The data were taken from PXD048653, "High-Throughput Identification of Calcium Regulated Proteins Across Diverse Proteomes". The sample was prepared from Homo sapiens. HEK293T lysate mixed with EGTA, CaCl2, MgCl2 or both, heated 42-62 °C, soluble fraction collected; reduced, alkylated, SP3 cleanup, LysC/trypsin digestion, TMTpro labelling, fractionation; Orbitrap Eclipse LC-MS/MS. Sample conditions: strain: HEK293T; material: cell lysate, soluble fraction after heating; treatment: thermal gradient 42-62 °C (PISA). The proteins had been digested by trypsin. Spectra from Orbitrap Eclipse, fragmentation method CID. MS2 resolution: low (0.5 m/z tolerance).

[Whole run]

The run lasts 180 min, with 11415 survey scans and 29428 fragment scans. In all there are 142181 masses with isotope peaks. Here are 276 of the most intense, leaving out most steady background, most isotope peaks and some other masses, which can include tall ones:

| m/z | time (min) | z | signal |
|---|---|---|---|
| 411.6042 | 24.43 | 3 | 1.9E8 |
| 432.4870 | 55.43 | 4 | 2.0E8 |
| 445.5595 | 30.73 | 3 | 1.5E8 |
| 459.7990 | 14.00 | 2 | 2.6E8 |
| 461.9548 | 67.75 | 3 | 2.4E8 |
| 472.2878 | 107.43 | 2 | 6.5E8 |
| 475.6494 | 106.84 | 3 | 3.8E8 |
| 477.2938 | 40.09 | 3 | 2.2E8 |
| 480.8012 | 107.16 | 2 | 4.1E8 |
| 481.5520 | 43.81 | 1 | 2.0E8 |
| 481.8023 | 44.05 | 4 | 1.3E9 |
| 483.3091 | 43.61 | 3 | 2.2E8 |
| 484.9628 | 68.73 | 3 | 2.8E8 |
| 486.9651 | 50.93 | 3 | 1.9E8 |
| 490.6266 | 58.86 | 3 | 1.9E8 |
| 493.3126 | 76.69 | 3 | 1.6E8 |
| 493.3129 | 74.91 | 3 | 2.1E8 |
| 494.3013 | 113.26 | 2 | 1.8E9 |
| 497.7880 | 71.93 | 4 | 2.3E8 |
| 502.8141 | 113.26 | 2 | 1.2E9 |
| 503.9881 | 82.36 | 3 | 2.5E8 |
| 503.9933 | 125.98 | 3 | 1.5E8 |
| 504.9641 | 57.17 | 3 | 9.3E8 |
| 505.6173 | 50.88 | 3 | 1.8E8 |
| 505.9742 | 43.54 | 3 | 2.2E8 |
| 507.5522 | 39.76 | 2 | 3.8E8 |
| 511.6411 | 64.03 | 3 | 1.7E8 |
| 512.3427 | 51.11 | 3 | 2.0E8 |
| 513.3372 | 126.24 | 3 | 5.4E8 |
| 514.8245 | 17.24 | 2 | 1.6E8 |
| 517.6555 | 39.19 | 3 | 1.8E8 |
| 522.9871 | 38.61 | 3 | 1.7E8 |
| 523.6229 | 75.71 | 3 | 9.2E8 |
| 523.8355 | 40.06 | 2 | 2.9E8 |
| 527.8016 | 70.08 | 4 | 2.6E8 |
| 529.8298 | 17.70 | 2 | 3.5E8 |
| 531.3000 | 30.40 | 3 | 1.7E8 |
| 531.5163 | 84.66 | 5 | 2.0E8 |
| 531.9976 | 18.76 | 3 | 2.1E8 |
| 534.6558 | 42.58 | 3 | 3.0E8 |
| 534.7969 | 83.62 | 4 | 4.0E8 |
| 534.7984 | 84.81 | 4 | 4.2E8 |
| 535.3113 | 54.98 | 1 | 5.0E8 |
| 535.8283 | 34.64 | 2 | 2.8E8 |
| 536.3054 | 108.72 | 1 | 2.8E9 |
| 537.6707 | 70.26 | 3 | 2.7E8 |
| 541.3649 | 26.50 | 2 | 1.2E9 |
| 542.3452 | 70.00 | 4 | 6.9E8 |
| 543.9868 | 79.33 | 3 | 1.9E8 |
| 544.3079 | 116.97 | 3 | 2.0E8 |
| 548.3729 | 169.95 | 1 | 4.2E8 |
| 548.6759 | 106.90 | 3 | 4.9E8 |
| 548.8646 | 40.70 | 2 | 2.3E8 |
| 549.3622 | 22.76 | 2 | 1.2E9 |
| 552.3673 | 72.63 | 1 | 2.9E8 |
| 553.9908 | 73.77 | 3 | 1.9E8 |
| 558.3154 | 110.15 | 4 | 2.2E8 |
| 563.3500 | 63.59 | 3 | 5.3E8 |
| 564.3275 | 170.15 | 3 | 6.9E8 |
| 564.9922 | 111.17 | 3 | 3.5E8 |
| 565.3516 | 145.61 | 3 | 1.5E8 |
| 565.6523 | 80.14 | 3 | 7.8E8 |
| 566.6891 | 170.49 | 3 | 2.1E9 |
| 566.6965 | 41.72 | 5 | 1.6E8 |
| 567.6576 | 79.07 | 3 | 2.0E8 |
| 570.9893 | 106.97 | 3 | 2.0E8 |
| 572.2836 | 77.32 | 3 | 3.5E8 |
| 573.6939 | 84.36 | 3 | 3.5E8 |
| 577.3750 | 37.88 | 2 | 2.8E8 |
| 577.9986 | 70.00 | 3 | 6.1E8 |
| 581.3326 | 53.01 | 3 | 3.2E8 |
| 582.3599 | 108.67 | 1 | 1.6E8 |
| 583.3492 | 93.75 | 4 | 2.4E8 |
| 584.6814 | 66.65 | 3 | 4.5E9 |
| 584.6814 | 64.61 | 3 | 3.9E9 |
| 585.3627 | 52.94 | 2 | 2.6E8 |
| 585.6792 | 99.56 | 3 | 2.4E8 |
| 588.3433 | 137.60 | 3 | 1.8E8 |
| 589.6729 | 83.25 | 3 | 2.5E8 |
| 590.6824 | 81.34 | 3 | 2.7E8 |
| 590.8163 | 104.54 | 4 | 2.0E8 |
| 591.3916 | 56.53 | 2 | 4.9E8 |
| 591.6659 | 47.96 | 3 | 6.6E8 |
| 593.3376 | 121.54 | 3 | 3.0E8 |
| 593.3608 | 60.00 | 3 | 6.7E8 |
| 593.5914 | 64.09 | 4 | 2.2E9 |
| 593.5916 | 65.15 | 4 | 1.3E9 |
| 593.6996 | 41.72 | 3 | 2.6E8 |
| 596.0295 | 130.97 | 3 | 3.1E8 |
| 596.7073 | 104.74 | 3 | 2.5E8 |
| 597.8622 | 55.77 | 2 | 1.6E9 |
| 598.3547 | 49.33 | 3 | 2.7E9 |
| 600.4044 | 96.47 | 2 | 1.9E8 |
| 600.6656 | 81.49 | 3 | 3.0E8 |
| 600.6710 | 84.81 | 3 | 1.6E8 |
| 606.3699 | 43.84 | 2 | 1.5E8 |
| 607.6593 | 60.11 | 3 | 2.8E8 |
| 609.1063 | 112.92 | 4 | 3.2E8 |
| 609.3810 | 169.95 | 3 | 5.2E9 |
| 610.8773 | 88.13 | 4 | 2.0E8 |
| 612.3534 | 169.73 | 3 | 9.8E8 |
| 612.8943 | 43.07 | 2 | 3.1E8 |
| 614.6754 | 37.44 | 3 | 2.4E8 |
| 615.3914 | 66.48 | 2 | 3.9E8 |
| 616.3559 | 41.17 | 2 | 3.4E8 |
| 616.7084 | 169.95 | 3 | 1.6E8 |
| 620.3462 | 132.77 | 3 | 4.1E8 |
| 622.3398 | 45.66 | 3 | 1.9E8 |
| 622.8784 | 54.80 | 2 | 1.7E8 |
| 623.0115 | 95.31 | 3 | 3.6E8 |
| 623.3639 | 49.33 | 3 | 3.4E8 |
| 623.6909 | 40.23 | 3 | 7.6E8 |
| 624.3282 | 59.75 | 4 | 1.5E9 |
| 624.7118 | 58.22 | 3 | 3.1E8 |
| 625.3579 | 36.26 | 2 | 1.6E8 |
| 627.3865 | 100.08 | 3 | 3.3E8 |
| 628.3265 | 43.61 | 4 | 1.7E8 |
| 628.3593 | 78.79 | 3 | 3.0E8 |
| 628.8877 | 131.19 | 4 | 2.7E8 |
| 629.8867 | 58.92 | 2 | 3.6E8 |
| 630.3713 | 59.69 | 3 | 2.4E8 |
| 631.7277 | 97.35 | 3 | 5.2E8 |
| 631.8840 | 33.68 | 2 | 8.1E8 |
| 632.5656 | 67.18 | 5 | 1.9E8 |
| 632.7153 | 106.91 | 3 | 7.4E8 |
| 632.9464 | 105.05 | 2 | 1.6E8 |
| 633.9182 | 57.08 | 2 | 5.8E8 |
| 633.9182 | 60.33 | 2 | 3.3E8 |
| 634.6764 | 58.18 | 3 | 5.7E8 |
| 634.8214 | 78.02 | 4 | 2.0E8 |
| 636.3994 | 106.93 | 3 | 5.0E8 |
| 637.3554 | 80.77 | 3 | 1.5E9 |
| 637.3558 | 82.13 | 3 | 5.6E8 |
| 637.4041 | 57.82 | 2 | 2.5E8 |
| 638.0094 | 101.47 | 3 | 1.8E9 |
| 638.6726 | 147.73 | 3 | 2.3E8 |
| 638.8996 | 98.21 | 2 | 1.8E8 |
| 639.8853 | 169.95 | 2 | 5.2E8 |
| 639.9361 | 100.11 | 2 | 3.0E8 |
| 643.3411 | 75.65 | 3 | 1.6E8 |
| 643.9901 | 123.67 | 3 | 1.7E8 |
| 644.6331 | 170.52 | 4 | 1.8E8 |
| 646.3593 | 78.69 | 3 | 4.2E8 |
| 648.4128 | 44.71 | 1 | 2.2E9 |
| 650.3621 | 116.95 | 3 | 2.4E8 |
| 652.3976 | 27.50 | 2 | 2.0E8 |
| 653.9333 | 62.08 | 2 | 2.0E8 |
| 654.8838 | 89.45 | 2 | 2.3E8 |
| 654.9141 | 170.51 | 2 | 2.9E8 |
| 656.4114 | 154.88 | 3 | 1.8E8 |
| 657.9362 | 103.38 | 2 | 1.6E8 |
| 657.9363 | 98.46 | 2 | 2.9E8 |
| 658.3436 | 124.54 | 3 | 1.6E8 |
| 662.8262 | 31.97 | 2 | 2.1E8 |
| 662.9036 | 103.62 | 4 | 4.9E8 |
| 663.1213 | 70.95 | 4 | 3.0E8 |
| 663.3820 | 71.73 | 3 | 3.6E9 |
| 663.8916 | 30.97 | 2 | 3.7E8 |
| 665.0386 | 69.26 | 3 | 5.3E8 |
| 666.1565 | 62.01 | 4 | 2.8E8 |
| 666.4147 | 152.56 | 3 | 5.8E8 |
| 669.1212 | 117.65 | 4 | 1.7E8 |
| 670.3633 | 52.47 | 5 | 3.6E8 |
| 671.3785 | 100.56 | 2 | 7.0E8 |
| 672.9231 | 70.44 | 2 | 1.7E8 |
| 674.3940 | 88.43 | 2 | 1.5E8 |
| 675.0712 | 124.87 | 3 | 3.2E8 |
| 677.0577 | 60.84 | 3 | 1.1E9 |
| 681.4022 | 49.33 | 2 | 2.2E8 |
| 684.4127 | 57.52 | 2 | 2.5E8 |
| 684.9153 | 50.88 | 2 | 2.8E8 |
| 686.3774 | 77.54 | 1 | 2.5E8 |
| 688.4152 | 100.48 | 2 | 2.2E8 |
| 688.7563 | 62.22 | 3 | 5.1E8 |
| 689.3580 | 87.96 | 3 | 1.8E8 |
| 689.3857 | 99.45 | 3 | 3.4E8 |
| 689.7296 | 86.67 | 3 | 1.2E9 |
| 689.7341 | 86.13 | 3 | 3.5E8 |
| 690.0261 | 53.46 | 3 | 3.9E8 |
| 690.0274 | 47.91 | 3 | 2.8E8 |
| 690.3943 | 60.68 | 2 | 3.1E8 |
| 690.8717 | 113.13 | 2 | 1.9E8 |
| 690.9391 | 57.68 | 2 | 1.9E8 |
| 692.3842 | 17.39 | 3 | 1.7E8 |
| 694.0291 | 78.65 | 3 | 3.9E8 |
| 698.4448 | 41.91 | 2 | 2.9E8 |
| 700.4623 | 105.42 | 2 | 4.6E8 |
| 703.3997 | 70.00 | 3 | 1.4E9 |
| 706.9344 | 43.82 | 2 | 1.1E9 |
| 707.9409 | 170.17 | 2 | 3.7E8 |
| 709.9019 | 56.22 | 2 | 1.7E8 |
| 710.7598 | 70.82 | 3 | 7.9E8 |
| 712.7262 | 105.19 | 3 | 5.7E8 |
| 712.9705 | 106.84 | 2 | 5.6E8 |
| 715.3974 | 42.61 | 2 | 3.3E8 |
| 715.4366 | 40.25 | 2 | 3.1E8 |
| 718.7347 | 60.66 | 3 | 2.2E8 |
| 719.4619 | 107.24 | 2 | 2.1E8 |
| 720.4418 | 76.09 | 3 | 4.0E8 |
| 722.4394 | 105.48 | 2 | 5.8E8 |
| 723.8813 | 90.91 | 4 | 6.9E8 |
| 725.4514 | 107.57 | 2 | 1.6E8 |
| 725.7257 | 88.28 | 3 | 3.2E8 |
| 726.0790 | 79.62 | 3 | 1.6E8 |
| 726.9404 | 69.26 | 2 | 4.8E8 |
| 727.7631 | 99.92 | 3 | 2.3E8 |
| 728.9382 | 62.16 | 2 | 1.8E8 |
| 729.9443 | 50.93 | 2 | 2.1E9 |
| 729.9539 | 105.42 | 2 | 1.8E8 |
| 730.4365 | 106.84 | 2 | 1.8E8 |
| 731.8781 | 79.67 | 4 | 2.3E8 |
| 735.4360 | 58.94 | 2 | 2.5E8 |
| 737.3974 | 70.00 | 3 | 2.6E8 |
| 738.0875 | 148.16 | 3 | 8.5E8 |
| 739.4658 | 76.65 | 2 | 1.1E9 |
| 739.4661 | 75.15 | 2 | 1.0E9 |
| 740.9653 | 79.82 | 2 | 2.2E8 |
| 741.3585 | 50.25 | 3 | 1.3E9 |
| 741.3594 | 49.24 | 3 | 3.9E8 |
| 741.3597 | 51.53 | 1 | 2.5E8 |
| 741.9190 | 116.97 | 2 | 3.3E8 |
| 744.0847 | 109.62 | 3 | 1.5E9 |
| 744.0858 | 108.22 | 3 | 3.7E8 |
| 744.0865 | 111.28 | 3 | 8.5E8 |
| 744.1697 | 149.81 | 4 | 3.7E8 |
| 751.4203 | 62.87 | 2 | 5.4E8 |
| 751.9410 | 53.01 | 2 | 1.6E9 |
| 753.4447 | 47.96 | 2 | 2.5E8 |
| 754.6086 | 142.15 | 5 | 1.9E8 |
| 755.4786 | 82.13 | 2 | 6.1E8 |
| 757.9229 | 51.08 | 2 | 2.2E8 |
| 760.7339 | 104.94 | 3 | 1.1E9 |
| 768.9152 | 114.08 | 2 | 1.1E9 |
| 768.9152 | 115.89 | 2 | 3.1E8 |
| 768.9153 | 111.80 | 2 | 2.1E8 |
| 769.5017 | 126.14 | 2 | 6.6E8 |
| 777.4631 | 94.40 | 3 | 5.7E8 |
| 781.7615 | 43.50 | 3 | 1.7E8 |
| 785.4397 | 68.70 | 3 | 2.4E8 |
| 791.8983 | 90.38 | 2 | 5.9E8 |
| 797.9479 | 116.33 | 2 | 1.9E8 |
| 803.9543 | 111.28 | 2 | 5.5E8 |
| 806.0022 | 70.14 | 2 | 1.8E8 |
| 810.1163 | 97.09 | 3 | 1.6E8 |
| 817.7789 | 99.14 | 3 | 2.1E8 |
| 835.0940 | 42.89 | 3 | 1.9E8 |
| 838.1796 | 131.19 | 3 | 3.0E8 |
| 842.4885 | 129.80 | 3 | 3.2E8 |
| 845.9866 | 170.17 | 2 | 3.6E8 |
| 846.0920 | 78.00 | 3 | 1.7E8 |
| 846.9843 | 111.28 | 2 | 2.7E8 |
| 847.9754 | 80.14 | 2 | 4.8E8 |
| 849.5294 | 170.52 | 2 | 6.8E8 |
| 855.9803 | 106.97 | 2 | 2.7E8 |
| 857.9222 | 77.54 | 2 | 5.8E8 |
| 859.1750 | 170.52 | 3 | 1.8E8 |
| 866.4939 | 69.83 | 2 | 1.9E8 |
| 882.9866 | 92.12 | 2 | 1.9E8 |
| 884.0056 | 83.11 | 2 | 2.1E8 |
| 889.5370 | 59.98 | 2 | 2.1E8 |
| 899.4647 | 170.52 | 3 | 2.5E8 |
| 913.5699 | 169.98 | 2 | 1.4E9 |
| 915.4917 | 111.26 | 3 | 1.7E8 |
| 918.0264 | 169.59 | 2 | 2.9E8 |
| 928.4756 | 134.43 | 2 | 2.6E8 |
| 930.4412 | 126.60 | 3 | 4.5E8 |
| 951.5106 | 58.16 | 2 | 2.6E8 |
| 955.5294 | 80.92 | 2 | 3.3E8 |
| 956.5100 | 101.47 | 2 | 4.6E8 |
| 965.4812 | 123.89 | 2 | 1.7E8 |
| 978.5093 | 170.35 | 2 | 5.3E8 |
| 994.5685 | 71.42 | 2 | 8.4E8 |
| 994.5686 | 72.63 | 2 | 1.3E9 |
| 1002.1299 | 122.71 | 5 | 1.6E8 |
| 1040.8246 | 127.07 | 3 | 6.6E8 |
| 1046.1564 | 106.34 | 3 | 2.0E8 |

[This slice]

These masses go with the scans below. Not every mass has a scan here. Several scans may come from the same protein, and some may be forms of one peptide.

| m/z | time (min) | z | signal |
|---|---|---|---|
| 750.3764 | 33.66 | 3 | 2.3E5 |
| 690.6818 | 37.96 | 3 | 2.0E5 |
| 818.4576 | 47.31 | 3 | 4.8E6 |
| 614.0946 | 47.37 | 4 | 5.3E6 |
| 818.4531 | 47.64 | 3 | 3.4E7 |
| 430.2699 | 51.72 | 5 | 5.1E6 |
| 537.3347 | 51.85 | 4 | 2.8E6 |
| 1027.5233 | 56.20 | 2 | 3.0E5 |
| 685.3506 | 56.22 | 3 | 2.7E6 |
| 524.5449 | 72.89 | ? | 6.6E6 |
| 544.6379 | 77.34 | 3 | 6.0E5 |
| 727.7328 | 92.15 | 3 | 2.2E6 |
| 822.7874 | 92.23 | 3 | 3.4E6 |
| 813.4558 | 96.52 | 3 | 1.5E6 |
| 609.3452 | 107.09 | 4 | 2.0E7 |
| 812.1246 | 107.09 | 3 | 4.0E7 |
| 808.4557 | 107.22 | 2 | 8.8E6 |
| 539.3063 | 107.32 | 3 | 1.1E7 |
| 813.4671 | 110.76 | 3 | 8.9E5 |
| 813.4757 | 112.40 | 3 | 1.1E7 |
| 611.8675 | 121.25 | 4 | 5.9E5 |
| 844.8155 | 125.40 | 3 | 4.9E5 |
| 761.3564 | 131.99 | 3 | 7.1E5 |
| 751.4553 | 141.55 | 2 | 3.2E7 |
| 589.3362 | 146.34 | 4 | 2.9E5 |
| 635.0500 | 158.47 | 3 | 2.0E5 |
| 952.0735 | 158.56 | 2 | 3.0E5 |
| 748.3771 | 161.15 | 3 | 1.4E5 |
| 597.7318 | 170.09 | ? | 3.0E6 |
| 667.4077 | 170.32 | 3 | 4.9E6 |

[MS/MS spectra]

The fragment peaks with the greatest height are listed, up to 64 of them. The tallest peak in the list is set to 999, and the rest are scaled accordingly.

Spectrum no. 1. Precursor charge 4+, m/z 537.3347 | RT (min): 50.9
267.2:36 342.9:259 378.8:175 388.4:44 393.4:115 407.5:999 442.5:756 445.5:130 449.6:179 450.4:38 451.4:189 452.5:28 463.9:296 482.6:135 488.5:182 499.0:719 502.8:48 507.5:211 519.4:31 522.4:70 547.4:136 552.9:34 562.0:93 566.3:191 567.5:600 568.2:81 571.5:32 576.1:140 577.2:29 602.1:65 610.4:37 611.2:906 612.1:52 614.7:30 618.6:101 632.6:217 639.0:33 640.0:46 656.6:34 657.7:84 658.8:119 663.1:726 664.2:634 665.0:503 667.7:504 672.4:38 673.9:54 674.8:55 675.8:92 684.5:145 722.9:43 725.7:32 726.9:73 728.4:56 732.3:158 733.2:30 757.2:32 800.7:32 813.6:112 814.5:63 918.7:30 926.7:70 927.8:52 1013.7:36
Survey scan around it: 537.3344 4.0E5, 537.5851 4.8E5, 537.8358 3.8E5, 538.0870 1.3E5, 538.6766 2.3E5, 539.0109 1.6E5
Peptide candidates:
* [TMTpro]-LEHEISHLK[TMTpro]K[TMTpro] (prob. 99%)
Ions assigned: 451.4 y1, 442.5 y2++, 611.2 y5++, 667.7 y6++, 445.5 y6+++, 732.3 y7++, 488.5 y7+++, 800.7 y8++, 547.4 b2, 684.5 b3, 342.9 b3++, 813.6 b4, 407.5 b4++, 926.7 b5, 463.9 b5++, 1013.7 b6, 507.5 b6++, 576.1 b7++, 632.6 b8++, 566.3 b9+++, 658.8 y6-H2O++, 519.4 a2, 656.6 a3, 452.5 y1 isotope, 814.5 b4 isotope, 927.8 b5 isotope

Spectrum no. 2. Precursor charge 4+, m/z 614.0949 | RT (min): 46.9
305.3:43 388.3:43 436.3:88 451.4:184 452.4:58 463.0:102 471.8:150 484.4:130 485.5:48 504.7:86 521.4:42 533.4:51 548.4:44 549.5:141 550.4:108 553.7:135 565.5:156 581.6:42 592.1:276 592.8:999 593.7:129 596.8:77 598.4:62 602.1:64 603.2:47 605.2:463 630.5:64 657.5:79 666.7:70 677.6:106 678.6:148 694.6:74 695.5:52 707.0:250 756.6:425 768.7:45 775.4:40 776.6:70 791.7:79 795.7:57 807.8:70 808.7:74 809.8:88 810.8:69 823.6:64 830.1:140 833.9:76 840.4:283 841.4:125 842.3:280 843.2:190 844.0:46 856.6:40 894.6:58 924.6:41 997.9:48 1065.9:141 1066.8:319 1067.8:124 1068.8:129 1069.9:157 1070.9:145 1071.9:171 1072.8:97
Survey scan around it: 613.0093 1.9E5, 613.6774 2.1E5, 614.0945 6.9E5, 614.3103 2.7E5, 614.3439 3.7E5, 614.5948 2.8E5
Peptide candidates:
* [TMTpro]-K[TMTpro]TETMNVVM[Oxidation]ETNK[TMTpro] (prob. 99%)
Ions assigned: 451.4 y1, 565.5 y2, 666.7 y3, 471.8 y5++, 521.4 y6++, 808.7 y11++, 484.4 b3++, 1068.8 b4, 657.5 b6++, 707.0 b7++, 756.6 b8++, 830.1 b9++, 894.6 b10++, 548.4 y2-NH3, 924.6 y5-H2O, 452.4 y1 isotope

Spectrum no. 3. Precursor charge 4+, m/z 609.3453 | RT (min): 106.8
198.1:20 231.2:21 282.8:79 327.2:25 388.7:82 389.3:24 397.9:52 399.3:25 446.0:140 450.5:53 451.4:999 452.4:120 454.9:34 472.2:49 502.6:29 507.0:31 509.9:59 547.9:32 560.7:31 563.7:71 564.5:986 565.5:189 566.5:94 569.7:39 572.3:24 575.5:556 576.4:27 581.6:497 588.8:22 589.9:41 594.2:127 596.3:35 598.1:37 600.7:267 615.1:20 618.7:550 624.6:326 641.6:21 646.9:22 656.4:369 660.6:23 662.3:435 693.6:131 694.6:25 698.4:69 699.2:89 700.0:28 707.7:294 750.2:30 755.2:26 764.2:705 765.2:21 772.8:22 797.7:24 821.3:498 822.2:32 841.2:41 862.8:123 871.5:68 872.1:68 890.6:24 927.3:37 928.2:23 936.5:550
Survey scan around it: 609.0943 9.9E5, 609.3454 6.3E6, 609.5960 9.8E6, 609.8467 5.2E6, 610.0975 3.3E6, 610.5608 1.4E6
Peptide candidates:
* [TMTpro]-ELLHSQNTWLNTELK[TMTpro] (prob. 99%)
Ions assigned: 451.4 y1, 564.5 y2, 693.6 y3, 660.6 b3, 797.7 b4, 707.7 b9++, 764.2 b10++, 821.3 b11++, 871.5 b12++, 936.5 b13++, 890.6 y5-H2O, 862.8 b12-H2O++, 452.4 y1 isotope, 565.5 y2 isotope, 694.6 y3 isotope

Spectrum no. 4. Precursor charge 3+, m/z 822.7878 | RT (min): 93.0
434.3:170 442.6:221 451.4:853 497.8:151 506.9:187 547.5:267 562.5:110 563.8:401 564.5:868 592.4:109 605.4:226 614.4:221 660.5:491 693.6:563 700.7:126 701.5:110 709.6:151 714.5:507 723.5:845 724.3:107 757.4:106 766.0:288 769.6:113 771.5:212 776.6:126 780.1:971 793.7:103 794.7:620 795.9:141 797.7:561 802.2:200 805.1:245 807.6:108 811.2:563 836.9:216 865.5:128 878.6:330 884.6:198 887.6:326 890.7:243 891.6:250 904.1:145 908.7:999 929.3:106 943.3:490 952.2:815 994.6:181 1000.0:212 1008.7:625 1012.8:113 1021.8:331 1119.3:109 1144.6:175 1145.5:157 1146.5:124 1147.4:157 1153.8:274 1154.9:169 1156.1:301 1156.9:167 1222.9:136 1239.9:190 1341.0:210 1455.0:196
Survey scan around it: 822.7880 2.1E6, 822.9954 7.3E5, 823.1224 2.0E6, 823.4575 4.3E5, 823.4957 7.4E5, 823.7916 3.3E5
Against scan 3, the neutral mass is about 31.99 Da heavier. The peaks in common include that scan's b3, b4, y1, y2 and y3. Shifted by that mass, divided by the ion's charge: that scan's b9++ to 723.5, b10++ to 780.1, b11++ to 836.9, b12++ to 887.6, b13++ to 952.2.
Peptide candidates:
* [TMTpro]-ELLHSQNTW[Dioxidation]LNTELK[TMTpro] (prob. 90%)
Ions assigned: 451.4 y1, 564.5 y2, 693.6 y3, 794.7 y4, 908.7 y5, 1021.8 y6, 1239.9 y7, 1455.0 y9, 904.1 y12++, 434.3 b1, 547.5 b2, 660.5 b3, 797.7 b4, 884.6 b5, 1012.8 b6, 506.9 b6++, 563.8 b7++, 614.4 b8++, 723.5 b9++, 780.1 b10++, 836.9 b11++, 887.6 b12++, 952.2 b13++, 1008.7 b14++, 776.6 y4-H2O, 891.6 y5-NH3, 994.6 b6-H2O, 605.4 b8-H2O++, 714.5 b9-H2O++, 878.6 b12-H2O++, 943.3 b13-H2O++, 769.6 a4

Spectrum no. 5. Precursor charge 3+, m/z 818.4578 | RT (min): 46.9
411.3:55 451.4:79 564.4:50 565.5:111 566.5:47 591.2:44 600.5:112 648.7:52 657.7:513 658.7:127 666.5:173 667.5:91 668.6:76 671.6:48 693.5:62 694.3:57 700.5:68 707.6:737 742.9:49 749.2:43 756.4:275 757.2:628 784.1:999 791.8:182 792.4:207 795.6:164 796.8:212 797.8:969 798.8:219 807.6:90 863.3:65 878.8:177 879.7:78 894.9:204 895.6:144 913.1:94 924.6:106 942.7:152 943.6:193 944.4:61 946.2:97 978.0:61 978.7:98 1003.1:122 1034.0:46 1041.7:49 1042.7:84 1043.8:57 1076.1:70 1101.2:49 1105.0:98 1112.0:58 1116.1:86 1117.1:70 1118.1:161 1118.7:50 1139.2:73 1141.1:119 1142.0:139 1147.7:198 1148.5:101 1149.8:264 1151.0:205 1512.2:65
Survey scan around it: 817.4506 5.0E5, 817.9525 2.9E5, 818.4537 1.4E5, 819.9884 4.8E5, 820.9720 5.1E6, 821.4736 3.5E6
Same neutral mass as scan 2, at another charge and at about the same time. The peaks in common include scan 2's b6++, b8++, b10++, y1, y2 and y3.
Peptide candidates:
* [TMTpro]-K[TMTpro]TETMNVVM[Oxidation]ETNK[TMTpro] (prob. 99%)
Ions assigned: 451.4 y1, 565.5 y2, 666.5 y3, 795.6 y4, 942.7 y5, 1041.7 y6, 693.5 y9++, 600.5 b5++, 657.7 b6++, 1512.2 b8, 756.4 b8++, 894.9 b10++, 924.6 y5-H2O, 566.5 y2 isotope, 667.5 y3 isotope

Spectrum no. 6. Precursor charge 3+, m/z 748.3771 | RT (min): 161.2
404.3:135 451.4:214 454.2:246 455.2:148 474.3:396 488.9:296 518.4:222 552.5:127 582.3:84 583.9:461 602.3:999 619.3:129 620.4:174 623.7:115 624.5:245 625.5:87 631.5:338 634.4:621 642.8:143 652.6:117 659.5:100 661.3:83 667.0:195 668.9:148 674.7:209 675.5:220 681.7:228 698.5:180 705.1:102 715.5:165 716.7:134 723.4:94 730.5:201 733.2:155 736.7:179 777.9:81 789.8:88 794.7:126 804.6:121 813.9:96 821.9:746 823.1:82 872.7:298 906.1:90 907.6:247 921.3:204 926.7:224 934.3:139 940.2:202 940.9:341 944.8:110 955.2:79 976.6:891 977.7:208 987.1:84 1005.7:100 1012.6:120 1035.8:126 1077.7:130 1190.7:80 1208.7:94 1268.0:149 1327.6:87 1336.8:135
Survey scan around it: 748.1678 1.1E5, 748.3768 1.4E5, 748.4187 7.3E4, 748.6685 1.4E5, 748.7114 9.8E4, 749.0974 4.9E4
Peptide candidates:
* [TMTpro]-VINLYQMTPEMWEER (prob. 99%)
Ions assigned: 619.3 y4, 976.6 y7, 488.9 y7++, 1077.7 y8, 1208.7 y9, 668.9 y10++, 404.3 b1, 631.5 b3, 907.6 b5, 1035.8 b6, 583.9 b7++, 634.4 b8++, 906.1 b12++, 602.3 y4-NH3, 1190.7 y9-H2O, 977.7 y7 isotope

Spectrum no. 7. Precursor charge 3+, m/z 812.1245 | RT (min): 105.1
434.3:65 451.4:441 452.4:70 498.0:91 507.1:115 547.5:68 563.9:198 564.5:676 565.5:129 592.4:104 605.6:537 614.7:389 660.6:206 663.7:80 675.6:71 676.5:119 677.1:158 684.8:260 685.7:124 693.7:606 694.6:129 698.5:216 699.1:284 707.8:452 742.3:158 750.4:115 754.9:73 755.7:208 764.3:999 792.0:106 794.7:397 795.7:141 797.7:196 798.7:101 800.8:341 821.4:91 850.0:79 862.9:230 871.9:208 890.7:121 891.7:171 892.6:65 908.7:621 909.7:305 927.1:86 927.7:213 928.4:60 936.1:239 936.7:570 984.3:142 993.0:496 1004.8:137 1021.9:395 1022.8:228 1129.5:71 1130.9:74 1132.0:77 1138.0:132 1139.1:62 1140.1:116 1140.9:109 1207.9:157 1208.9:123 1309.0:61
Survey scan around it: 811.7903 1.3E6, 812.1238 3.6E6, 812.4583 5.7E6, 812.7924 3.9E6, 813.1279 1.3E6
Same neutral mass as scan 3, at another charge, but 2 min earlier. Shared peaks include scan 3's b4, b9++, b10++, b11++, b12++, y1, y2 and y3.
Peptide candidates:
* [TMTpro]-ELLHSQNTWLNTELK[TMTpro] (prob. 99%)
Ions assigned: 451.4 y1, 564.5 y2, 693.7 y3, 794.7 y4, 908.7 y5, 1021.9 y6, 1207.9 y7, 1309.0 y8, 434.3 b1, 547.5 b2, 660.6 b3, 797.7 b4, 507.1 b6++, 563.9 b7++, 614.7 b8++, 707.8 b9++, 764.3 b10++, 821.4 b11++, 871.9 b12++, 675.6 y3-H2O, 676.5 y3-NH3, 890.7 y5-H2O, 891.7 y5-NH3, 1004.8 y6-NH3, 605.6 b8-H2O++, 698.5 b9-H2O++, 927.1 b13-H2O++, 452.4 y1 isotope, 565.5 y2 isotope, 694.6 y3 isotope, 795.7 y4 isotope, 798.7 b4 isotope, 892.6 y5-NH3 isotope, 909.7 y5 isotope, 1022.8 y6 isotope, 1208.9 y7 isotope

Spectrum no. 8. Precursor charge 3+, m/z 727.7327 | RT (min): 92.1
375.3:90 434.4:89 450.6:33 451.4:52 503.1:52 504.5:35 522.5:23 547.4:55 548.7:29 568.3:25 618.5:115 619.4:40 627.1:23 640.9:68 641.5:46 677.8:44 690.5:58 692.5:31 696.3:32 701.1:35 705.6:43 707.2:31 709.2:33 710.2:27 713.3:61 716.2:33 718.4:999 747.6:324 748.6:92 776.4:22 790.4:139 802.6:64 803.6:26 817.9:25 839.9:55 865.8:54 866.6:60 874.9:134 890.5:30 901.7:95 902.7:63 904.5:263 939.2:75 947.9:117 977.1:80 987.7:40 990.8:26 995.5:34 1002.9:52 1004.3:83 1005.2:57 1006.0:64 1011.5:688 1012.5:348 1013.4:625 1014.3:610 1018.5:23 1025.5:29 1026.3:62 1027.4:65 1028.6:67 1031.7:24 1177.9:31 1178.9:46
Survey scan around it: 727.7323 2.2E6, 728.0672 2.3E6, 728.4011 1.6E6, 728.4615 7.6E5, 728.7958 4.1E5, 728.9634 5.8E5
Peptide candidates:
* [TMTpro]-EIAETRFEVAQVESLR (prob. 99%)
Ions assigned: 375.3 y3, 504.5 y4, 802.6 y7, 901.7 y8, 451.4 y8++, 718.4 y12++, 874.9 y15++, 434.4 b1, 547.4 b2, 618.5 b3, 747.6 b4, 690.5 b9++, 790.4 b11++, 947.9 b14++, 1004.3 b15++, 619.4 b3 isotope, 748.6 b4 isotope, 803.6 y7 isotope, 902.7 y8 isotope

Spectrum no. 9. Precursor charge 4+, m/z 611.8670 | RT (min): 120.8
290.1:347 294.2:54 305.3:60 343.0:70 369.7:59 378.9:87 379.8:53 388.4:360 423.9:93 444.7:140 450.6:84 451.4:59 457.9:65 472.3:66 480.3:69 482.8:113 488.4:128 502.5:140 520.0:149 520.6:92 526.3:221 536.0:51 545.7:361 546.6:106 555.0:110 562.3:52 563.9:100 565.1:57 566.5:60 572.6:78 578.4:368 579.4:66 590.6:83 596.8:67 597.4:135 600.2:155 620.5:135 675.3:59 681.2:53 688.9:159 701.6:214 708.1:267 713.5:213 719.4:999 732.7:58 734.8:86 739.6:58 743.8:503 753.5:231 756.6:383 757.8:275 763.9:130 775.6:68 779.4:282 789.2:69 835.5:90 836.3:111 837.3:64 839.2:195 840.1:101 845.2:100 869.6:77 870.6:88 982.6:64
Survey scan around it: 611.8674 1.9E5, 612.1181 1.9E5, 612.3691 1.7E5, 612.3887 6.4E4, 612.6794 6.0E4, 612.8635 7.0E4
Peptide candidates:
* NDIK[TMTpro]LAAK[TMTpro]LIHTLDDR (prob. 99%)
Ions assigned: 290.1 y2, 756.6 y6, 378.9 y6++, 869.6 y7, 982.6 y8, 708.1 y9++, 743.8 y10++, 835.5 y12++, 701.6 y13+++, 343.0 b3, 775.6 b4, 388.4 b4++, 480.3 b6++, 526.3 b9+++, 845.2 b10++, 563.9 b10+++, 719.4 b14+++, 870.6 b5-H2O, 779.4 y11++ or b9-H2O++

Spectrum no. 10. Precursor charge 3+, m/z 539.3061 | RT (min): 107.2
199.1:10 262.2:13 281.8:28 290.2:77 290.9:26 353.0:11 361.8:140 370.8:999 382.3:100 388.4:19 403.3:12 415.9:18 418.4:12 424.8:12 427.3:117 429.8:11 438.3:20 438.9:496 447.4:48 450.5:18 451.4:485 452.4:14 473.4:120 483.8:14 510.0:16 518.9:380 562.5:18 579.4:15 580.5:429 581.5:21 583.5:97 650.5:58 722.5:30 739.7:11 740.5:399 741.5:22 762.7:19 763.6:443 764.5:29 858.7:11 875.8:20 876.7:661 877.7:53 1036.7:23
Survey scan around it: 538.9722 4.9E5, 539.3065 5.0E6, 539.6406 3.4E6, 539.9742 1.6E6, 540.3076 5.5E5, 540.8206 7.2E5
Peptide candidates:
* [TMTpro]-VMDLIC[Carbamidomethyl]EK[TMTpro] (prob. 99%)
Ions assigned: 451.4 y1, 580.5 y2, 290.9 y2++, 740.5 y3, 370.8 y3++, 427.3 y4++, 650.5 b3, 763.6 b4, 382.3 b4++, 876.7 b5, 438.9 b5++, 1036.7 b6, 518.9 b6++, 583.5 b7++, 722.5 y3-H2O, 361.8 y3-H2O++, 452.4 y1 isotope, 581.5 y2 isotope, 741.5 y3 isotope, 764.5 b4 isotope, 877.7 b5 isotope

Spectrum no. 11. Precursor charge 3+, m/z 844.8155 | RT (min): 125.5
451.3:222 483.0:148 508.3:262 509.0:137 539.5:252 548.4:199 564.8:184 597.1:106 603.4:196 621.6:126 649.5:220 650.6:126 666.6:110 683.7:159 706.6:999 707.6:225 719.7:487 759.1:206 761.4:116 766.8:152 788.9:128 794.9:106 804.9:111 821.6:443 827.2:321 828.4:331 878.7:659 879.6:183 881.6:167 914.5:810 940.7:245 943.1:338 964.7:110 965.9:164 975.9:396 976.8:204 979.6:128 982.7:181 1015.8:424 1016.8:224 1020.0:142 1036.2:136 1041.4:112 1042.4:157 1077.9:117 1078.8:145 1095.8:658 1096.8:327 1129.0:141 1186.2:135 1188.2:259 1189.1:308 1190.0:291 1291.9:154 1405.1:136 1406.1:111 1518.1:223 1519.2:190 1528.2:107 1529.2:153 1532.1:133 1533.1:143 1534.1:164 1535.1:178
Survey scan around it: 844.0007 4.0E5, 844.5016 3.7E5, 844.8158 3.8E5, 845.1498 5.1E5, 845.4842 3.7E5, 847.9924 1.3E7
Peptide candidates:
* [TMTpro]-NLAYDTLPVLIHGN[Deamidated]GPTK[TMTpro] (prob. 95%)
Ions assigned: 451.3 y1, 649.5 y3, 706.6 y4, 821.6 y5, 878.7 y6, 1015.8 y7, 621.6 y9++, 719.7 y11++, 965.9 y15++, 603.4 b3, 881.6 b5, 982.7 b6, 1095.8 b7, 1291.9 b9, 1405.1 b10, 1518.1 b11, 828.4 b12++, 964.7 b6-H2O, 707.6 y4 isotope, 879.6 y6 isotope, 1016.8 y7 isotope, 1096.8 b7 isotope, 1406.1 b10 isotope, 1519.2 b11 isotope

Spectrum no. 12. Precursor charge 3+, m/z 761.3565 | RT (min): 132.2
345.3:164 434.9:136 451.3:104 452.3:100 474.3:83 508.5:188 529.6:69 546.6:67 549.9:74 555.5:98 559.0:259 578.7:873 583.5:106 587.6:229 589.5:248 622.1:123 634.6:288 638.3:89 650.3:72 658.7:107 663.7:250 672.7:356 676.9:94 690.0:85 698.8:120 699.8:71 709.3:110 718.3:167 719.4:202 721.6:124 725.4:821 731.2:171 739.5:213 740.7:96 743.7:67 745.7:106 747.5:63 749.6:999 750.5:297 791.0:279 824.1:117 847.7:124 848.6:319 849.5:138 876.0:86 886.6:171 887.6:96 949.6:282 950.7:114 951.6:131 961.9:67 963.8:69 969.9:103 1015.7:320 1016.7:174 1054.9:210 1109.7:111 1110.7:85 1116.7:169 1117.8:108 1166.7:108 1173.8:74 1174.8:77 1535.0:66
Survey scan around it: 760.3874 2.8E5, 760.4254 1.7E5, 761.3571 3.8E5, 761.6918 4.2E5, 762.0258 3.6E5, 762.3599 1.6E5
Peptide candidates:
* [TMTpro]-FWTFETGC[Carbamidomethyl]TVC[Carbamidomethyl]DEGLR (prob. 99%)
Ions assigned: 345.3 y3, 474.3 y4, 589.5 y5, 749.6 y6, 848.6 y7, 949.6 y8, 1109.7 y9, 555.5 y9++, 1166.7 y10, 634.6 y11++, 698.8 y12++, 739.5 b3, 886.6 b4, 1015.7 b5, 1116.7 b6, 559.0 b6++, 1173.8 b7, 587.6 b7++, 718.3 b9++, 847.7 b11++, 1054.9 b15++, 546.6 y9-H2O++, 690.0 y12-H2O++, 721.6 b3-H2O, 658.7 b8-H2O++, 740.7 b3 isotope, 750.5 y6 isotope, 849.5 y7 isotope, 887.6 b4 isotope, 950.7 y8 isotope, 1016.7 b5 isotope, 1110.7 y9 isotope, 1117.8 b6 isotope

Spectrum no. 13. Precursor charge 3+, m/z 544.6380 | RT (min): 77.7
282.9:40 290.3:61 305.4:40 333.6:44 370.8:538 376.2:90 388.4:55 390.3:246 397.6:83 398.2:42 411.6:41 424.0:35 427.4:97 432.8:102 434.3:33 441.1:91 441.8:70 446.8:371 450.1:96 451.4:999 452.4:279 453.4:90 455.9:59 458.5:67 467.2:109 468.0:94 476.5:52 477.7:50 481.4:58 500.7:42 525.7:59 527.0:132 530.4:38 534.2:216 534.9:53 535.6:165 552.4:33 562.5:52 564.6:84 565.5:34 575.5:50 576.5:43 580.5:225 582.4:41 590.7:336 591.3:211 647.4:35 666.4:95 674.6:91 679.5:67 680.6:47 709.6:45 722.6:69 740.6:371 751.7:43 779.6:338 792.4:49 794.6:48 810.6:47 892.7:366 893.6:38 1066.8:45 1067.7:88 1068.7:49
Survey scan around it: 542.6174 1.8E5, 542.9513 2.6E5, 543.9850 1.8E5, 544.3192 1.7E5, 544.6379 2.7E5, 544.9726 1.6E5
Against scan 10, the neutral mass is about 16.00 Da heavier. The peaks in common include that scan's y1, y2, y3, y3++ and y4++. Shifted by that mass, divided by the ion's charge: scan 10's b3 to 666.4, b4 to 779.6, b4++ to 390.3, b5 to 892.7, b5++ to 446.8.
Peptide candidates:
* [TMTpro]-VM[Oxidation]DLIC[Carbamidomethyl]EK[TMTpro] (prob. 99%)
Ions assigned: 451.4 y1, 580.5 y2, 740.6 y3, 370.8 y3++, 427.4 y4++, 666.4 b3, 779.6 b4, 390.3 b4++, 892.7 b5, 446.8 b5++, 527.0 b6++, 591.3 b7++, 562.5 y2-H2O, 722.6 y3-H2O, 452.4 y1 isotope, 893.6 b5 isotope

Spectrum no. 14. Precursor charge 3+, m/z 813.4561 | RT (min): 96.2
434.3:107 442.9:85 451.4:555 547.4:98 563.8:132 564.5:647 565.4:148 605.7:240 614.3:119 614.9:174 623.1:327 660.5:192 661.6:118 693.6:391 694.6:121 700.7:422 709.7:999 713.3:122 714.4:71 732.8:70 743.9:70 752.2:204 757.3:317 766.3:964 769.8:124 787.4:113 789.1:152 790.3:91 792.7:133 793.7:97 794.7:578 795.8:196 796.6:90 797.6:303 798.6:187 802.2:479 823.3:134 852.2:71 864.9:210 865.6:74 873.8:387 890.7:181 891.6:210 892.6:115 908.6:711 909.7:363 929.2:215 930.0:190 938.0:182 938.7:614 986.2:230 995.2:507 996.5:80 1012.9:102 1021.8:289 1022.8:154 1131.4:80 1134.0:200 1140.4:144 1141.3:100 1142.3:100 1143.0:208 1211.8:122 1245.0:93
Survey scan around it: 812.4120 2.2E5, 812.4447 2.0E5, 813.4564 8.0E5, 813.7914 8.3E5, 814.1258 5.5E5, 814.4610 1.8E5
Relative to scan 3, the neutral mass is about 3.99 Da heavier. Recurring here: scan 3's b3, b4, y1, y2 and y3. Moved by the same mass, divided by the ion's charge: scan 3's b9++ to 709.7, b10++ to 766.3, b11++ to 823.3, b12++ to 873.8.
Peptide candidates:
* [TMTpro]-ELLHSQNTW[Trp->Kynurenin]LNTELK[TMTpro] (prob. 90%)
Ions assigned: 451.4 y1, 564.5 y2, 693.6 y3, 794.7 y4, 908.6 y5, 1021.8 y6, 1211.8 y7, 434.3 b1, 547.4 b2, 660.5 b3, 797.6 b4, 442.9 b5++, 709.7 b9++, 766.3 b10++, 823.3 b11++, 873.8 b12++, 891.6 y5-NH3, 929.2 b13-H2O++, 565.4 y2 isotope, 694.6 y3 isotope, 795.8 y4 isotope, 798.6 b4 isotope, 892.6 y5-NH3 isotope, 909.7 y5 isotope, 1022.8 y6 isotope

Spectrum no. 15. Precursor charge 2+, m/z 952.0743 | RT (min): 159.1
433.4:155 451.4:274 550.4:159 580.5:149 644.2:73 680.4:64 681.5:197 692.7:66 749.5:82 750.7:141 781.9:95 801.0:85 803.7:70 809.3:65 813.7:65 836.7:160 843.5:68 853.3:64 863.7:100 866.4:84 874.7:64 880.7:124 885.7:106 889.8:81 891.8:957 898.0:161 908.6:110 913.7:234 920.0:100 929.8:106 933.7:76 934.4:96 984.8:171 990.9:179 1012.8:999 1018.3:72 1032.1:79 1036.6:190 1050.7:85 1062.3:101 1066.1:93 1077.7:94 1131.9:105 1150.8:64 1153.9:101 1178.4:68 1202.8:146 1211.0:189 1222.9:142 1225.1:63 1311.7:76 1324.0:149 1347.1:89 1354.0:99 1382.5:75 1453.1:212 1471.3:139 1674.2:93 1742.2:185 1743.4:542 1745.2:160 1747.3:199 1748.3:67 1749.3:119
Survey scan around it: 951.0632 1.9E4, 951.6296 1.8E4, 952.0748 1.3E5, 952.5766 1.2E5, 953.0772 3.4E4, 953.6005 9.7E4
Peptide candidates:
* [TMTpro]-QFLGYVPIMVK[TMTpro] (prob. 99%)
Ions assigned: 451.4 y1, 550.4 y2, 681.5 y3, 891.8 y5, 990.9 y6, 1153.9 y7, 1211.0 y8, 1324.0 y9, 1471.3 y10, 433.4 b1, 580.5 b2, 750.7 b4, 913.7 b5, 1012.8 b6, 1222.9 b8, 1354.0 b9, 1453.1 b10, 874.7 y5-NH3, 885.7 a5, 984.8 a6

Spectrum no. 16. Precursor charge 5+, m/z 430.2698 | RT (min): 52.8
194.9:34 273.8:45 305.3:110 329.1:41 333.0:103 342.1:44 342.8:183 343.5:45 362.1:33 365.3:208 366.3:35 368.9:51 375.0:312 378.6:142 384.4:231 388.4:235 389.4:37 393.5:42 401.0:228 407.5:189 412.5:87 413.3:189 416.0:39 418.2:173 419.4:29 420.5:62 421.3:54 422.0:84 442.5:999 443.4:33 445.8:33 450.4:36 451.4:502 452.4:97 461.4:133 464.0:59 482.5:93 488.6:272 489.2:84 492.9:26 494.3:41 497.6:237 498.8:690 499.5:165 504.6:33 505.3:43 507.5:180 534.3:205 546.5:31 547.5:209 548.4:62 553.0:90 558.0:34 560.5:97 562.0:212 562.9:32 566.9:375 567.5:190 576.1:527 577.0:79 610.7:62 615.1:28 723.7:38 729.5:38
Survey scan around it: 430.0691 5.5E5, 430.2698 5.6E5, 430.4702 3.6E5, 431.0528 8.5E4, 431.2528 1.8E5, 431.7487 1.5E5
Peptide candidates:
* [TMTpro]-LEHEISHLK[TMTpro]K[TMTpro] picked at isotope +1 (prob. 99%)
Ions assigned: 451.4 y1, 442.5 y2++, 488.6 y7+++, 534.3 y8+++, 418.2 b1, 547.5 b2, 342.8 b3++, 407.5 b4++, 507.5 b6++, 576.1 b7++, 452.4 y1 isotope, 548.4 b2 isotope

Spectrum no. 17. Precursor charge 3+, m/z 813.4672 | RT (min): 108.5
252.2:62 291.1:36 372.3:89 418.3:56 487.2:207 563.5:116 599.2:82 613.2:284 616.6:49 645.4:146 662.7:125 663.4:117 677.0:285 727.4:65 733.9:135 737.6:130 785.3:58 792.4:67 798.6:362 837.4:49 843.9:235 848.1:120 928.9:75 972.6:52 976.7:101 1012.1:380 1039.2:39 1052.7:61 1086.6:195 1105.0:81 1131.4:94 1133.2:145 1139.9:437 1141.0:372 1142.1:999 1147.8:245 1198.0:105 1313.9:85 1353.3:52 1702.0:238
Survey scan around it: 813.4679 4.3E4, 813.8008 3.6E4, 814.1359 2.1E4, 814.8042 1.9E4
Peptide candidates:
* [TMTpro]-K[TMTpro]TLSSVQNEVQEALQR (prob. 99%)
Ions assigned: 616.6 y5, 972.6 y8, 1086.6 y9, 1313.9 y11, 1702.0 y15, 737.6 b1, 563.5 b5++, 613.2 b6++, 677.0 b7++, 733.9 b8++, 798.6 b9++, 848.1 b10++, 976.7 b12++, 1012.1 b13++, 727.4 y6-NH3, 487.2 y4 or y8++

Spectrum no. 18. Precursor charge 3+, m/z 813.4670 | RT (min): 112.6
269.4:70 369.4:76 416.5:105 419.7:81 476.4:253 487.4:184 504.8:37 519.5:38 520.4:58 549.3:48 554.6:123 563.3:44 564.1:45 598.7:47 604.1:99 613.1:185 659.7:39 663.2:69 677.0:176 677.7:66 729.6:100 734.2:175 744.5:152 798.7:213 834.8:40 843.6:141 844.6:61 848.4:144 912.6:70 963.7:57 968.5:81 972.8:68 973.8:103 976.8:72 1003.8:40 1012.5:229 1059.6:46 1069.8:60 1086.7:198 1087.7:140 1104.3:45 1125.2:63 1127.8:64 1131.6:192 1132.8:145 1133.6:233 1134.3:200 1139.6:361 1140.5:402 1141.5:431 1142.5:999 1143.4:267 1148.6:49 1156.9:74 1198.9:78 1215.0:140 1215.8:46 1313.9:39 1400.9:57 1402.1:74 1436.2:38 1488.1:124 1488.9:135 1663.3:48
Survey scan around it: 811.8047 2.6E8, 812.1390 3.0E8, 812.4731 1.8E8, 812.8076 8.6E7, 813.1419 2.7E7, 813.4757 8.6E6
The same precursor as scan 17, but 4 min later. Recurring here: that scan's b8++, b9++, b10++, b12++, b13++, y8, y9 and y11.
Peptide candidates:
* [TMTpro]-K[TMTpro]TLSSVQNEVQEALQR (prob. 99%)
Ions assigned: 416.5 y3, 487.4 y4, 843.6 y7, 972.8 y8, 1086.7 y9, 1215.0 y10, 1313.9 y11, 1400.9 y12, 1488.1 y13, 369.4 b1++, 419.7 b2++, 476.4 b3++, 613.1 b6++, 677.0 b7++, 734.2 b8++, 798.7 b9++, 848.4 b10++, 976.8 b12++, 1012.5 b13++, 1069.8 y9-NH3, 744.5 y6 or y13++, 844.6 y7 isotope, 1087.7 y9 isotope, 1215.8 y10 isotope, 1488.9 y13 isotope

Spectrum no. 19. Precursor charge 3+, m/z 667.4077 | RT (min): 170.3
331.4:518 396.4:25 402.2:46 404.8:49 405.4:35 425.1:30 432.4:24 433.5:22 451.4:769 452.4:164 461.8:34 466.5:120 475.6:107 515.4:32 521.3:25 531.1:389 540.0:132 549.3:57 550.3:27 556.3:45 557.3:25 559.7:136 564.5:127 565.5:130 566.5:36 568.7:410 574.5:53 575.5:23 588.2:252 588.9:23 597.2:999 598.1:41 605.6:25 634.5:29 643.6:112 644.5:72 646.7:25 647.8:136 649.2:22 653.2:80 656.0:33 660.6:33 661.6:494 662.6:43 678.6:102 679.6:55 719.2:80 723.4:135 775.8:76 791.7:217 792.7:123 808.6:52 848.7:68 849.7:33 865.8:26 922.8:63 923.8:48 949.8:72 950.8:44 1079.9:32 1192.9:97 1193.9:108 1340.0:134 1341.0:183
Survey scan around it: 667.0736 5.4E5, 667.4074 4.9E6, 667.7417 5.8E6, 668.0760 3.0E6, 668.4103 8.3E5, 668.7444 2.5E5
Peptide candidates:
* [TMTpro]-LFILGTEGGFPLK[TMTpro] (prob. 99%)
Ions assigned: 451.4 y1, 564.5 y2, 661.6 y3, 331.4 y3++, 808.6 y4, 865.8 y5, 922.8 y6, 461.8 y6++, 605.6 y9++, 565.5 b2, 678.6 b3, 791.7 b4, 848.7 b5, 949.8 b6, 475.6 b6++, 540.0 b7++, 568.7 b8++, 1192.9 b9, 597.2 b9++, 1340.0 b10, 719.2 b11++, 643.6 y3-H2O, 653.2 y10-H2O++, 660.6 b3-H2O, 466.5 b6-H2O++, 531.1 b7-H2O++, 559.7 b8-H2O++, 588.2 b9-H2O++, 452.4 y1 isotope, 566.5 b2 isotope, 662.6 y3 isotope, 679.6 b3 isotope, 792.7 b4 isotope, 849.7 b5 isotope, 950.8 b6 isotope

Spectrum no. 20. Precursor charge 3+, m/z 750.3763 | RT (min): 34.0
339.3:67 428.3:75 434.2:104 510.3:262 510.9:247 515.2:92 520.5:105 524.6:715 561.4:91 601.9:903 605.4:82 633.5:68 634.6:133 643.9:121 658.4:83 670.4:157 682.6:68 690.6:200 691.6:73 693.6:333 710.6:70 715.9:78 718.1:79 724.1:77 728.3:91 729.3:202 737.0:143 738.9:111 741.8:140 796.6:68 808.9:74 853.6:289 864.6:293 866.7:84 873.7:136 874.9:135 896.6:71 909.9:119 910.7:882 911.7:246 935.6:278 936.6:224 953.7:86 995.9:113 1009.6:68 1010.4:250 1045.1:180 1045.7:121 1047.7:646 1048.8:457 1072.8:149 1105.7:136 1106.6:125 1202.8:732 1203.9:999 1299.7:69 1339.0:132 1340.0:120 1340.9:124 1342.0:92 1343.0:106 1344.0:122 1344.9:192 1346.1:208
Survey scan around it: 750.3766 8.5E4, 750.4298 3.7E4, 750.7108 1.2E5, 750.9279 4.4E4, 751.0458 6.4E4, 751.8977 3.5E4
Peptide candidates:
* [TMTpro]-GTGLGYGHPGLASSEEAEGR (prob. 99%)
Ions assigned: 561.4 y5, 864.6 y8, 935.6 y9, 1105.7 y11, 1202.8 y12, 601.9 y12++, 670.4 y13++, 808.9 y16++, 520.5 b3, 633.5 b4, 690.6 b5, 853.6 b6, 910.7 b7, 1047.7 b8, 524.6 b8++, 693.6 b12++, 737.0 b13++, 909.9 b16++, 1009.6 b18++, 691.6 b5 isotope, 911.7 b7 isotope, 1048.8 b8 isotope

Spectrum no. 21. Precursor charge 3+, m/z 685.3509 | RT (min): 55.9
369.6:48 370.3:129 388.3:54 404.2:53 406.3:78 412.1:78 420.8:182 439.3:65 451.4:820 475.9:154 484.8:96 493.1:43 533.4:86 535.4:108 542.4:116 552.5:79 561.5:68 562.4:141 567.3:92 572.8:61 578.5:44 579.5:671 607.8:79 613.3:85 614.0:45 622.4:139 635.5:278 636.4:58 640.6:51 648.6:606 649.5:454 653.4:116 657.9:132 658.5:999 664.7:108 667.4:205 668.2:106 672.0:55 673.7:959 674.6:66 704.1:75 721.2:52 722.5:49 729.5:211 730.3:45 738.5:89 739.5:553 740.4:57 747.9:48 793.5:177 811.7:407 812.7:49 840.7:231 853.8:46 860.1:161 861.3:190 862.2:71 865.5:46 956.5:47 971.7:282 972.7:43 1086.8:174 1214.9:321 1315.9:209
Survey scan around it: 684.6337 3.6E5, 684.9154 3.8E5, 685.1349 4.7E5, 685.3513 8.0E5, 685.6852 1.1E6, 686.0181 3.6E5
Peptide candidates:
* [TMTpro]-MVIYC[Carbamidomethyl]DQTC[Carbamidomethyl]QK[TMTpro] (prob. 99%)
Ions assigned: 451.4 y1, 579.5 y2, 739.5 y3, 370.3 y3++, 840.7 y4, 420.8 y4++, 484.8 y5++, 542.4 y6++, 622.4 y7++, 704.1 y8++, 535.4 b2, 648.6 b3, 811.7 b4, 971.7 b5, 1086.8 b6, 1214.9 b7, 1315.9 b8, 658.5 b8++, 738.5 b9++, 561.5 y2-H2O, 722.5 y3-NH3, 729.5 b9-H2O++, 793.5 b10-H2O++ or b4-H2O, 740.4 y3 isotope, 812.7 b4 isotope, 972.7 b5 isotope

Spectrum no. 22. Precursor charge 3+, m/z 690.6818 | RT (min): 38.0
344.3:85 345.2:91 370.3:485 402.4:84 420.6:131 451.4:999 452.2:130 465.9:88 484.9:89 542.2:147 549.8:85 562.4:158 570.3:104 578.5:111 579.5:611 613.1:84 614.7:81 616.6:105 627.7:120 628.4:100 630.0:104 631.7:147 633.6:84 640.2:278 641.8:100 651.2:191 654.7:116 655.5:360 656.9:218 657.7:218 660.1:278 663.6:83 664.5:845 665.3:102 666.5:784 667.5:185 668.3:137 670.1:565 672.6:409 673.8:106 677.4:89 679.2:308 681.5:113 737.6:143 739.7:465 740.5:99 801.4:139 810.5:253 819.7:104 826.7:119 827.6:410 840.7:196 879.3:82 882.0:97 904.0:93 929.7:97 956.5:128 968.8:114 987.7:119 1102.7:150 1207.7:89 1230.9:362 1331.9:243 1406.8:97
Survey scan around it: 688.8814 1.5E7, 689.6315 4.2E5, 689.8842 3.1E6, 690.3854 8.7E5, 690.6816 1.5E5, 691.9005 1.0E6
Relative to scan 21, this peptide measures about 15.99 Da heavier. Shared peaks include that scan's y1, y2, y3, y3++, y4 and y5++. Shifted by that mass: scan 21's b3 to 664.5, b4 to 827.6, b5 to 987.7, b6 to 1102.7, b7 to 1230.9.
Peptide candidates:
* [TMTpro]-M[Oxidation]VIYC[Carbamidomethyl]DQTC[Carbamidomethyl]QK[TMTpro] (prob. 99%)
Ions assigned: 451.4 y1, 579.5 y2, 739.7 y3, 370.3 y3++, 840.7 y4, 968.8 y5, 484.9 y5++, 1406.8 y8, 664.5 b3, 827.6 b4, 987.7 b5, 1102.7 b6, 1230.9 b7, 1331.9 b8, 666.5 b8++, 562.4 y2-NH3, 737.6 b9-H2O++, 740.5 y3 isotope

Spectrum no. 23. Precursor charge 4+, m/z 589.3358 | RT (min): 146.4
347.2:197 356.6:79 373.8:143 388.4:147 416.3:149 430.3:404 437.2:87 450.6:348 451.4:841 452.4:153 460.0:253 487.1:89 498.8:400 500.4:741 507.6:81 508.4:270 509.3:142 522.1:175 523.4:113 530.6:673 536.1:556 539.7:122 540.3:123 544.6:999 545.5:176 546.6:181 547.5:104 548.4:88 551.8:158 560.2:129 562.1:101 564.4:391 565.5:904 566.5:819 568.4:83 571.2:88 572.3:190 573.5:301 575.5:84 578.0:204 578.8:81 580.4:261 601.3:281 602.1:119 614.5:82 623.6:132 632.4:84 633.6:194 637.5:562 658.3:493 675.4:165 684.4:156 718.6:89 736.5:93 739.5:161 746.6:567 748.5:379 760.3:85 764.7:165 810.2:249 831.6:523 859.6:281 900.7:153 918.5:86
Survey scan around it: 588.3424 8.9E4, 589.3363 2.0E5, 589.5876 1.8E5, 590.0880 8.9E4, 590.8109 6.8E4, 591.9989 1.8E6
Peptide candidates:
* [TMTpro]-TGLGLLQDSGLC[Carbamidomethyl]VVADK[TMTpro] (prob. 99%)
Ions assigned: 451.4 y1, 637.5 y3, 736.5 y4, 684.4 y10++, 748.5 y11++, 746.6 b5, 859.6 b6, 551.8 b8++, 810.2 b13++, 718.6 a5 or y4-H2O, 452.4 y1 isotope

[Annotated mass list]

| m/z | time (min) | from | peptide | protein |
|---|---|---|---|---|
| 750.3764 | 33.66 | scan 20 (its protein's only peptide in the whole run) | [TMTpro]-GTGLGYGHPGLASSEEAEGR | RBM6 (rests on one peptide) |
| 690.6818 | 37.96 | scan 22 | [TMTpro]-M[Oxidation]VIYC[Carbamidomethyl]DQTC[Carbamidomethyl]QK[TMTpro] | ANKMY2 |
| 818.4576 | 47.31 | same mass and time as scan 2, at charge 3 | [TMTpro]-K[TMTpro]TETMNVVM[Oxidation]ETNK[TMTpro] | TPR |
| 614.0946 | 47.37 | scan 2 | [TMTpro]-K[TMTpro]TETMNVVM[Oxidation]ETNK[TMTpro] | TPR |
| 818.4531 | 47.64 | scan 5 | [TMTpro]-K[TMTpro]TETMNVVM[Oxidation]ETNK[TMTpro] | TPR |
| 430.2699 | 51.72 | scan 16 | [TMTpro]-LEHEISHLK[TMTpro]K[TMTpro] picked at isotope +1 | TPR |
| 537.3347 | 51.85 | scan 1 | [TMTpro]-LEHEISHLK[TMTpro]K[TMTpro] | TPR |
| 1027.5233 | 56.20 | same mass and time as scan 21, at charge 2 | [TMTpro]-MVIYC[Carbamidomethyl]DQTC[Carbamidomethyl]QK[TMTpro] | ANKMY2 |
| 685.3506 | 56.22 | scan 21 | [TMTpro]-MVIYC[Carbamidomethyl]DQTC[Carbamidomethyl]QK[TMTpro] | ANKMY2 |
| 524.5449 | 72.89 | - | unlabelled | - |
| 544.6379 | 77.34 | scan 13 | [TMTpro]-VM[Oxidation]DLIC[Carbamidomethyl]EK[TMTpro] | ANKMY2 |
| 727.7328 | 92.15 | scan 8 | [TMTpro]-EIAETRFEVAQVESLR | TPR |
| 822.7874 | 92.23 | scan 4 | [TMTpro]-ELLHSQNTW[Dioxidation]LNTELK[TMTpro] | TPR |
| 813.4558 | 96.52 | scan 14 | [TMTpro]-ELLHSQNTW[Trp->Kynurenin]LNTELK[TMTpro] | TPR |
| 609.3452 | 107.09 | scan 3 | [TMTpro]-ELLHSQNTWLNTELK[TMTpro] | TPR |
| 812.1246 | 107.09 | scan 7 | [TMTpro]-ELLHSQNTWLNTELK[TMTpro] | TPR |
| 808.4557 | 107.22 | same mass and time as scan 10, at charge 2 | [TMTpro]-VMDLIC[Carbamidomethyl]EK[TMTpro] | ANKMY2 |
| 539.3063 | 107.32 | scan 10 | [TMTpro]-VMDLIC[Carbamidomethyl]EK[TMTpro] | ANKMY2 |
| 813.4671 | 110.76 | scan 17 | [TMTpro]-K[TMTpro]TLSSVQNEVQEALQR | TPR |
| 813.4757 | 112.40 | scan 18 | [TMTpro]-K[TMTpro]TLSSVQNEVQEALQR | TPR |
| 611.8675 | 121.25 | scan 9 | NDIK[TMTpro]LAAK[TMTpro]LIHTLDDR | SRRT |
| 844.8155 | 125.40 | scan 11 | [TMTpro]-NLAYDTLPVLIHGN[Deamidated]GPTK[TMTpro] | PLOD1 |
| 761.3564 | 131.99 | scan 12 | [TMTpro]-FWTFETGC[Carbamidomethyl]TVC[Carbamidomethyl]DEGLR | PLOD1 |
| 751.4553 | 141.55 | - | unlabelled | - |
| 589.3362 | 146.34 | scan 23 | [TMTpro]-TGLGLLQDSGLC[Carbamidomethyl]VVADK[TMTpro] | POLR1B |
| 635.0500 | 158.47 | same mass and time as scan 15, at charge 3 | [TMTpro]-QFLGYVPIMVK[TMTpro] | POLR1B |
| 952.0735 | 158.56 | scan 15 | [TMTpro]-QFLGYVPIMVK[TMTpro] | POLR1B |
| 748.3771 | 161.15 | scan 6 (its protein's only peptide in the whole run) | [TMTpro]-VINLYQMTPEMWEER | NF2 (rests on one peptide) |
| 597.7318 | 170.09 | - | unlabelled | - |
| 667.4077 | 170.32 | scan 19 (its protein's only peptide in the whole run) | [TMTpro]-LFILGTEGGFPLK[TMTpro] | DYNC2I2 (rests on one peptide) |

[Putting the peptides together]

- Scans 1, 2, 3, 4, 5, 7, 8, 14, 16, 17 and 18: 5 peptides of Nucleoprotein TPR (TPR, P12270). These scans cover residues 188-202, 844-853, 1038-1053, 1208-1223 and 1265-1277 of its 2363 residues.
- Scans 10, 13, 21 and 22: 2 peptides of Ankyrin repeat and MYND domain-containing protein 2 (ANKMY2, Q8IV38). These scans cover residues 200-207 and 337-347 of its 441 residues.
- Scans 11 and 12: 2 peptides of Procollagen-lysine,2-oxoglutarate 5-dioxygenase 1 (PLOD1, Q02809). These scans cover residues 230-247 and 260-275 of its 727 residues.
- Scans 15 and 23: 2 peptides of DNA-directed RNA polymerase I subunit RPA2 (POLR1B, Q9H9Y6). These scans cover residues 132-142 and 443-459 of its 1135 residues.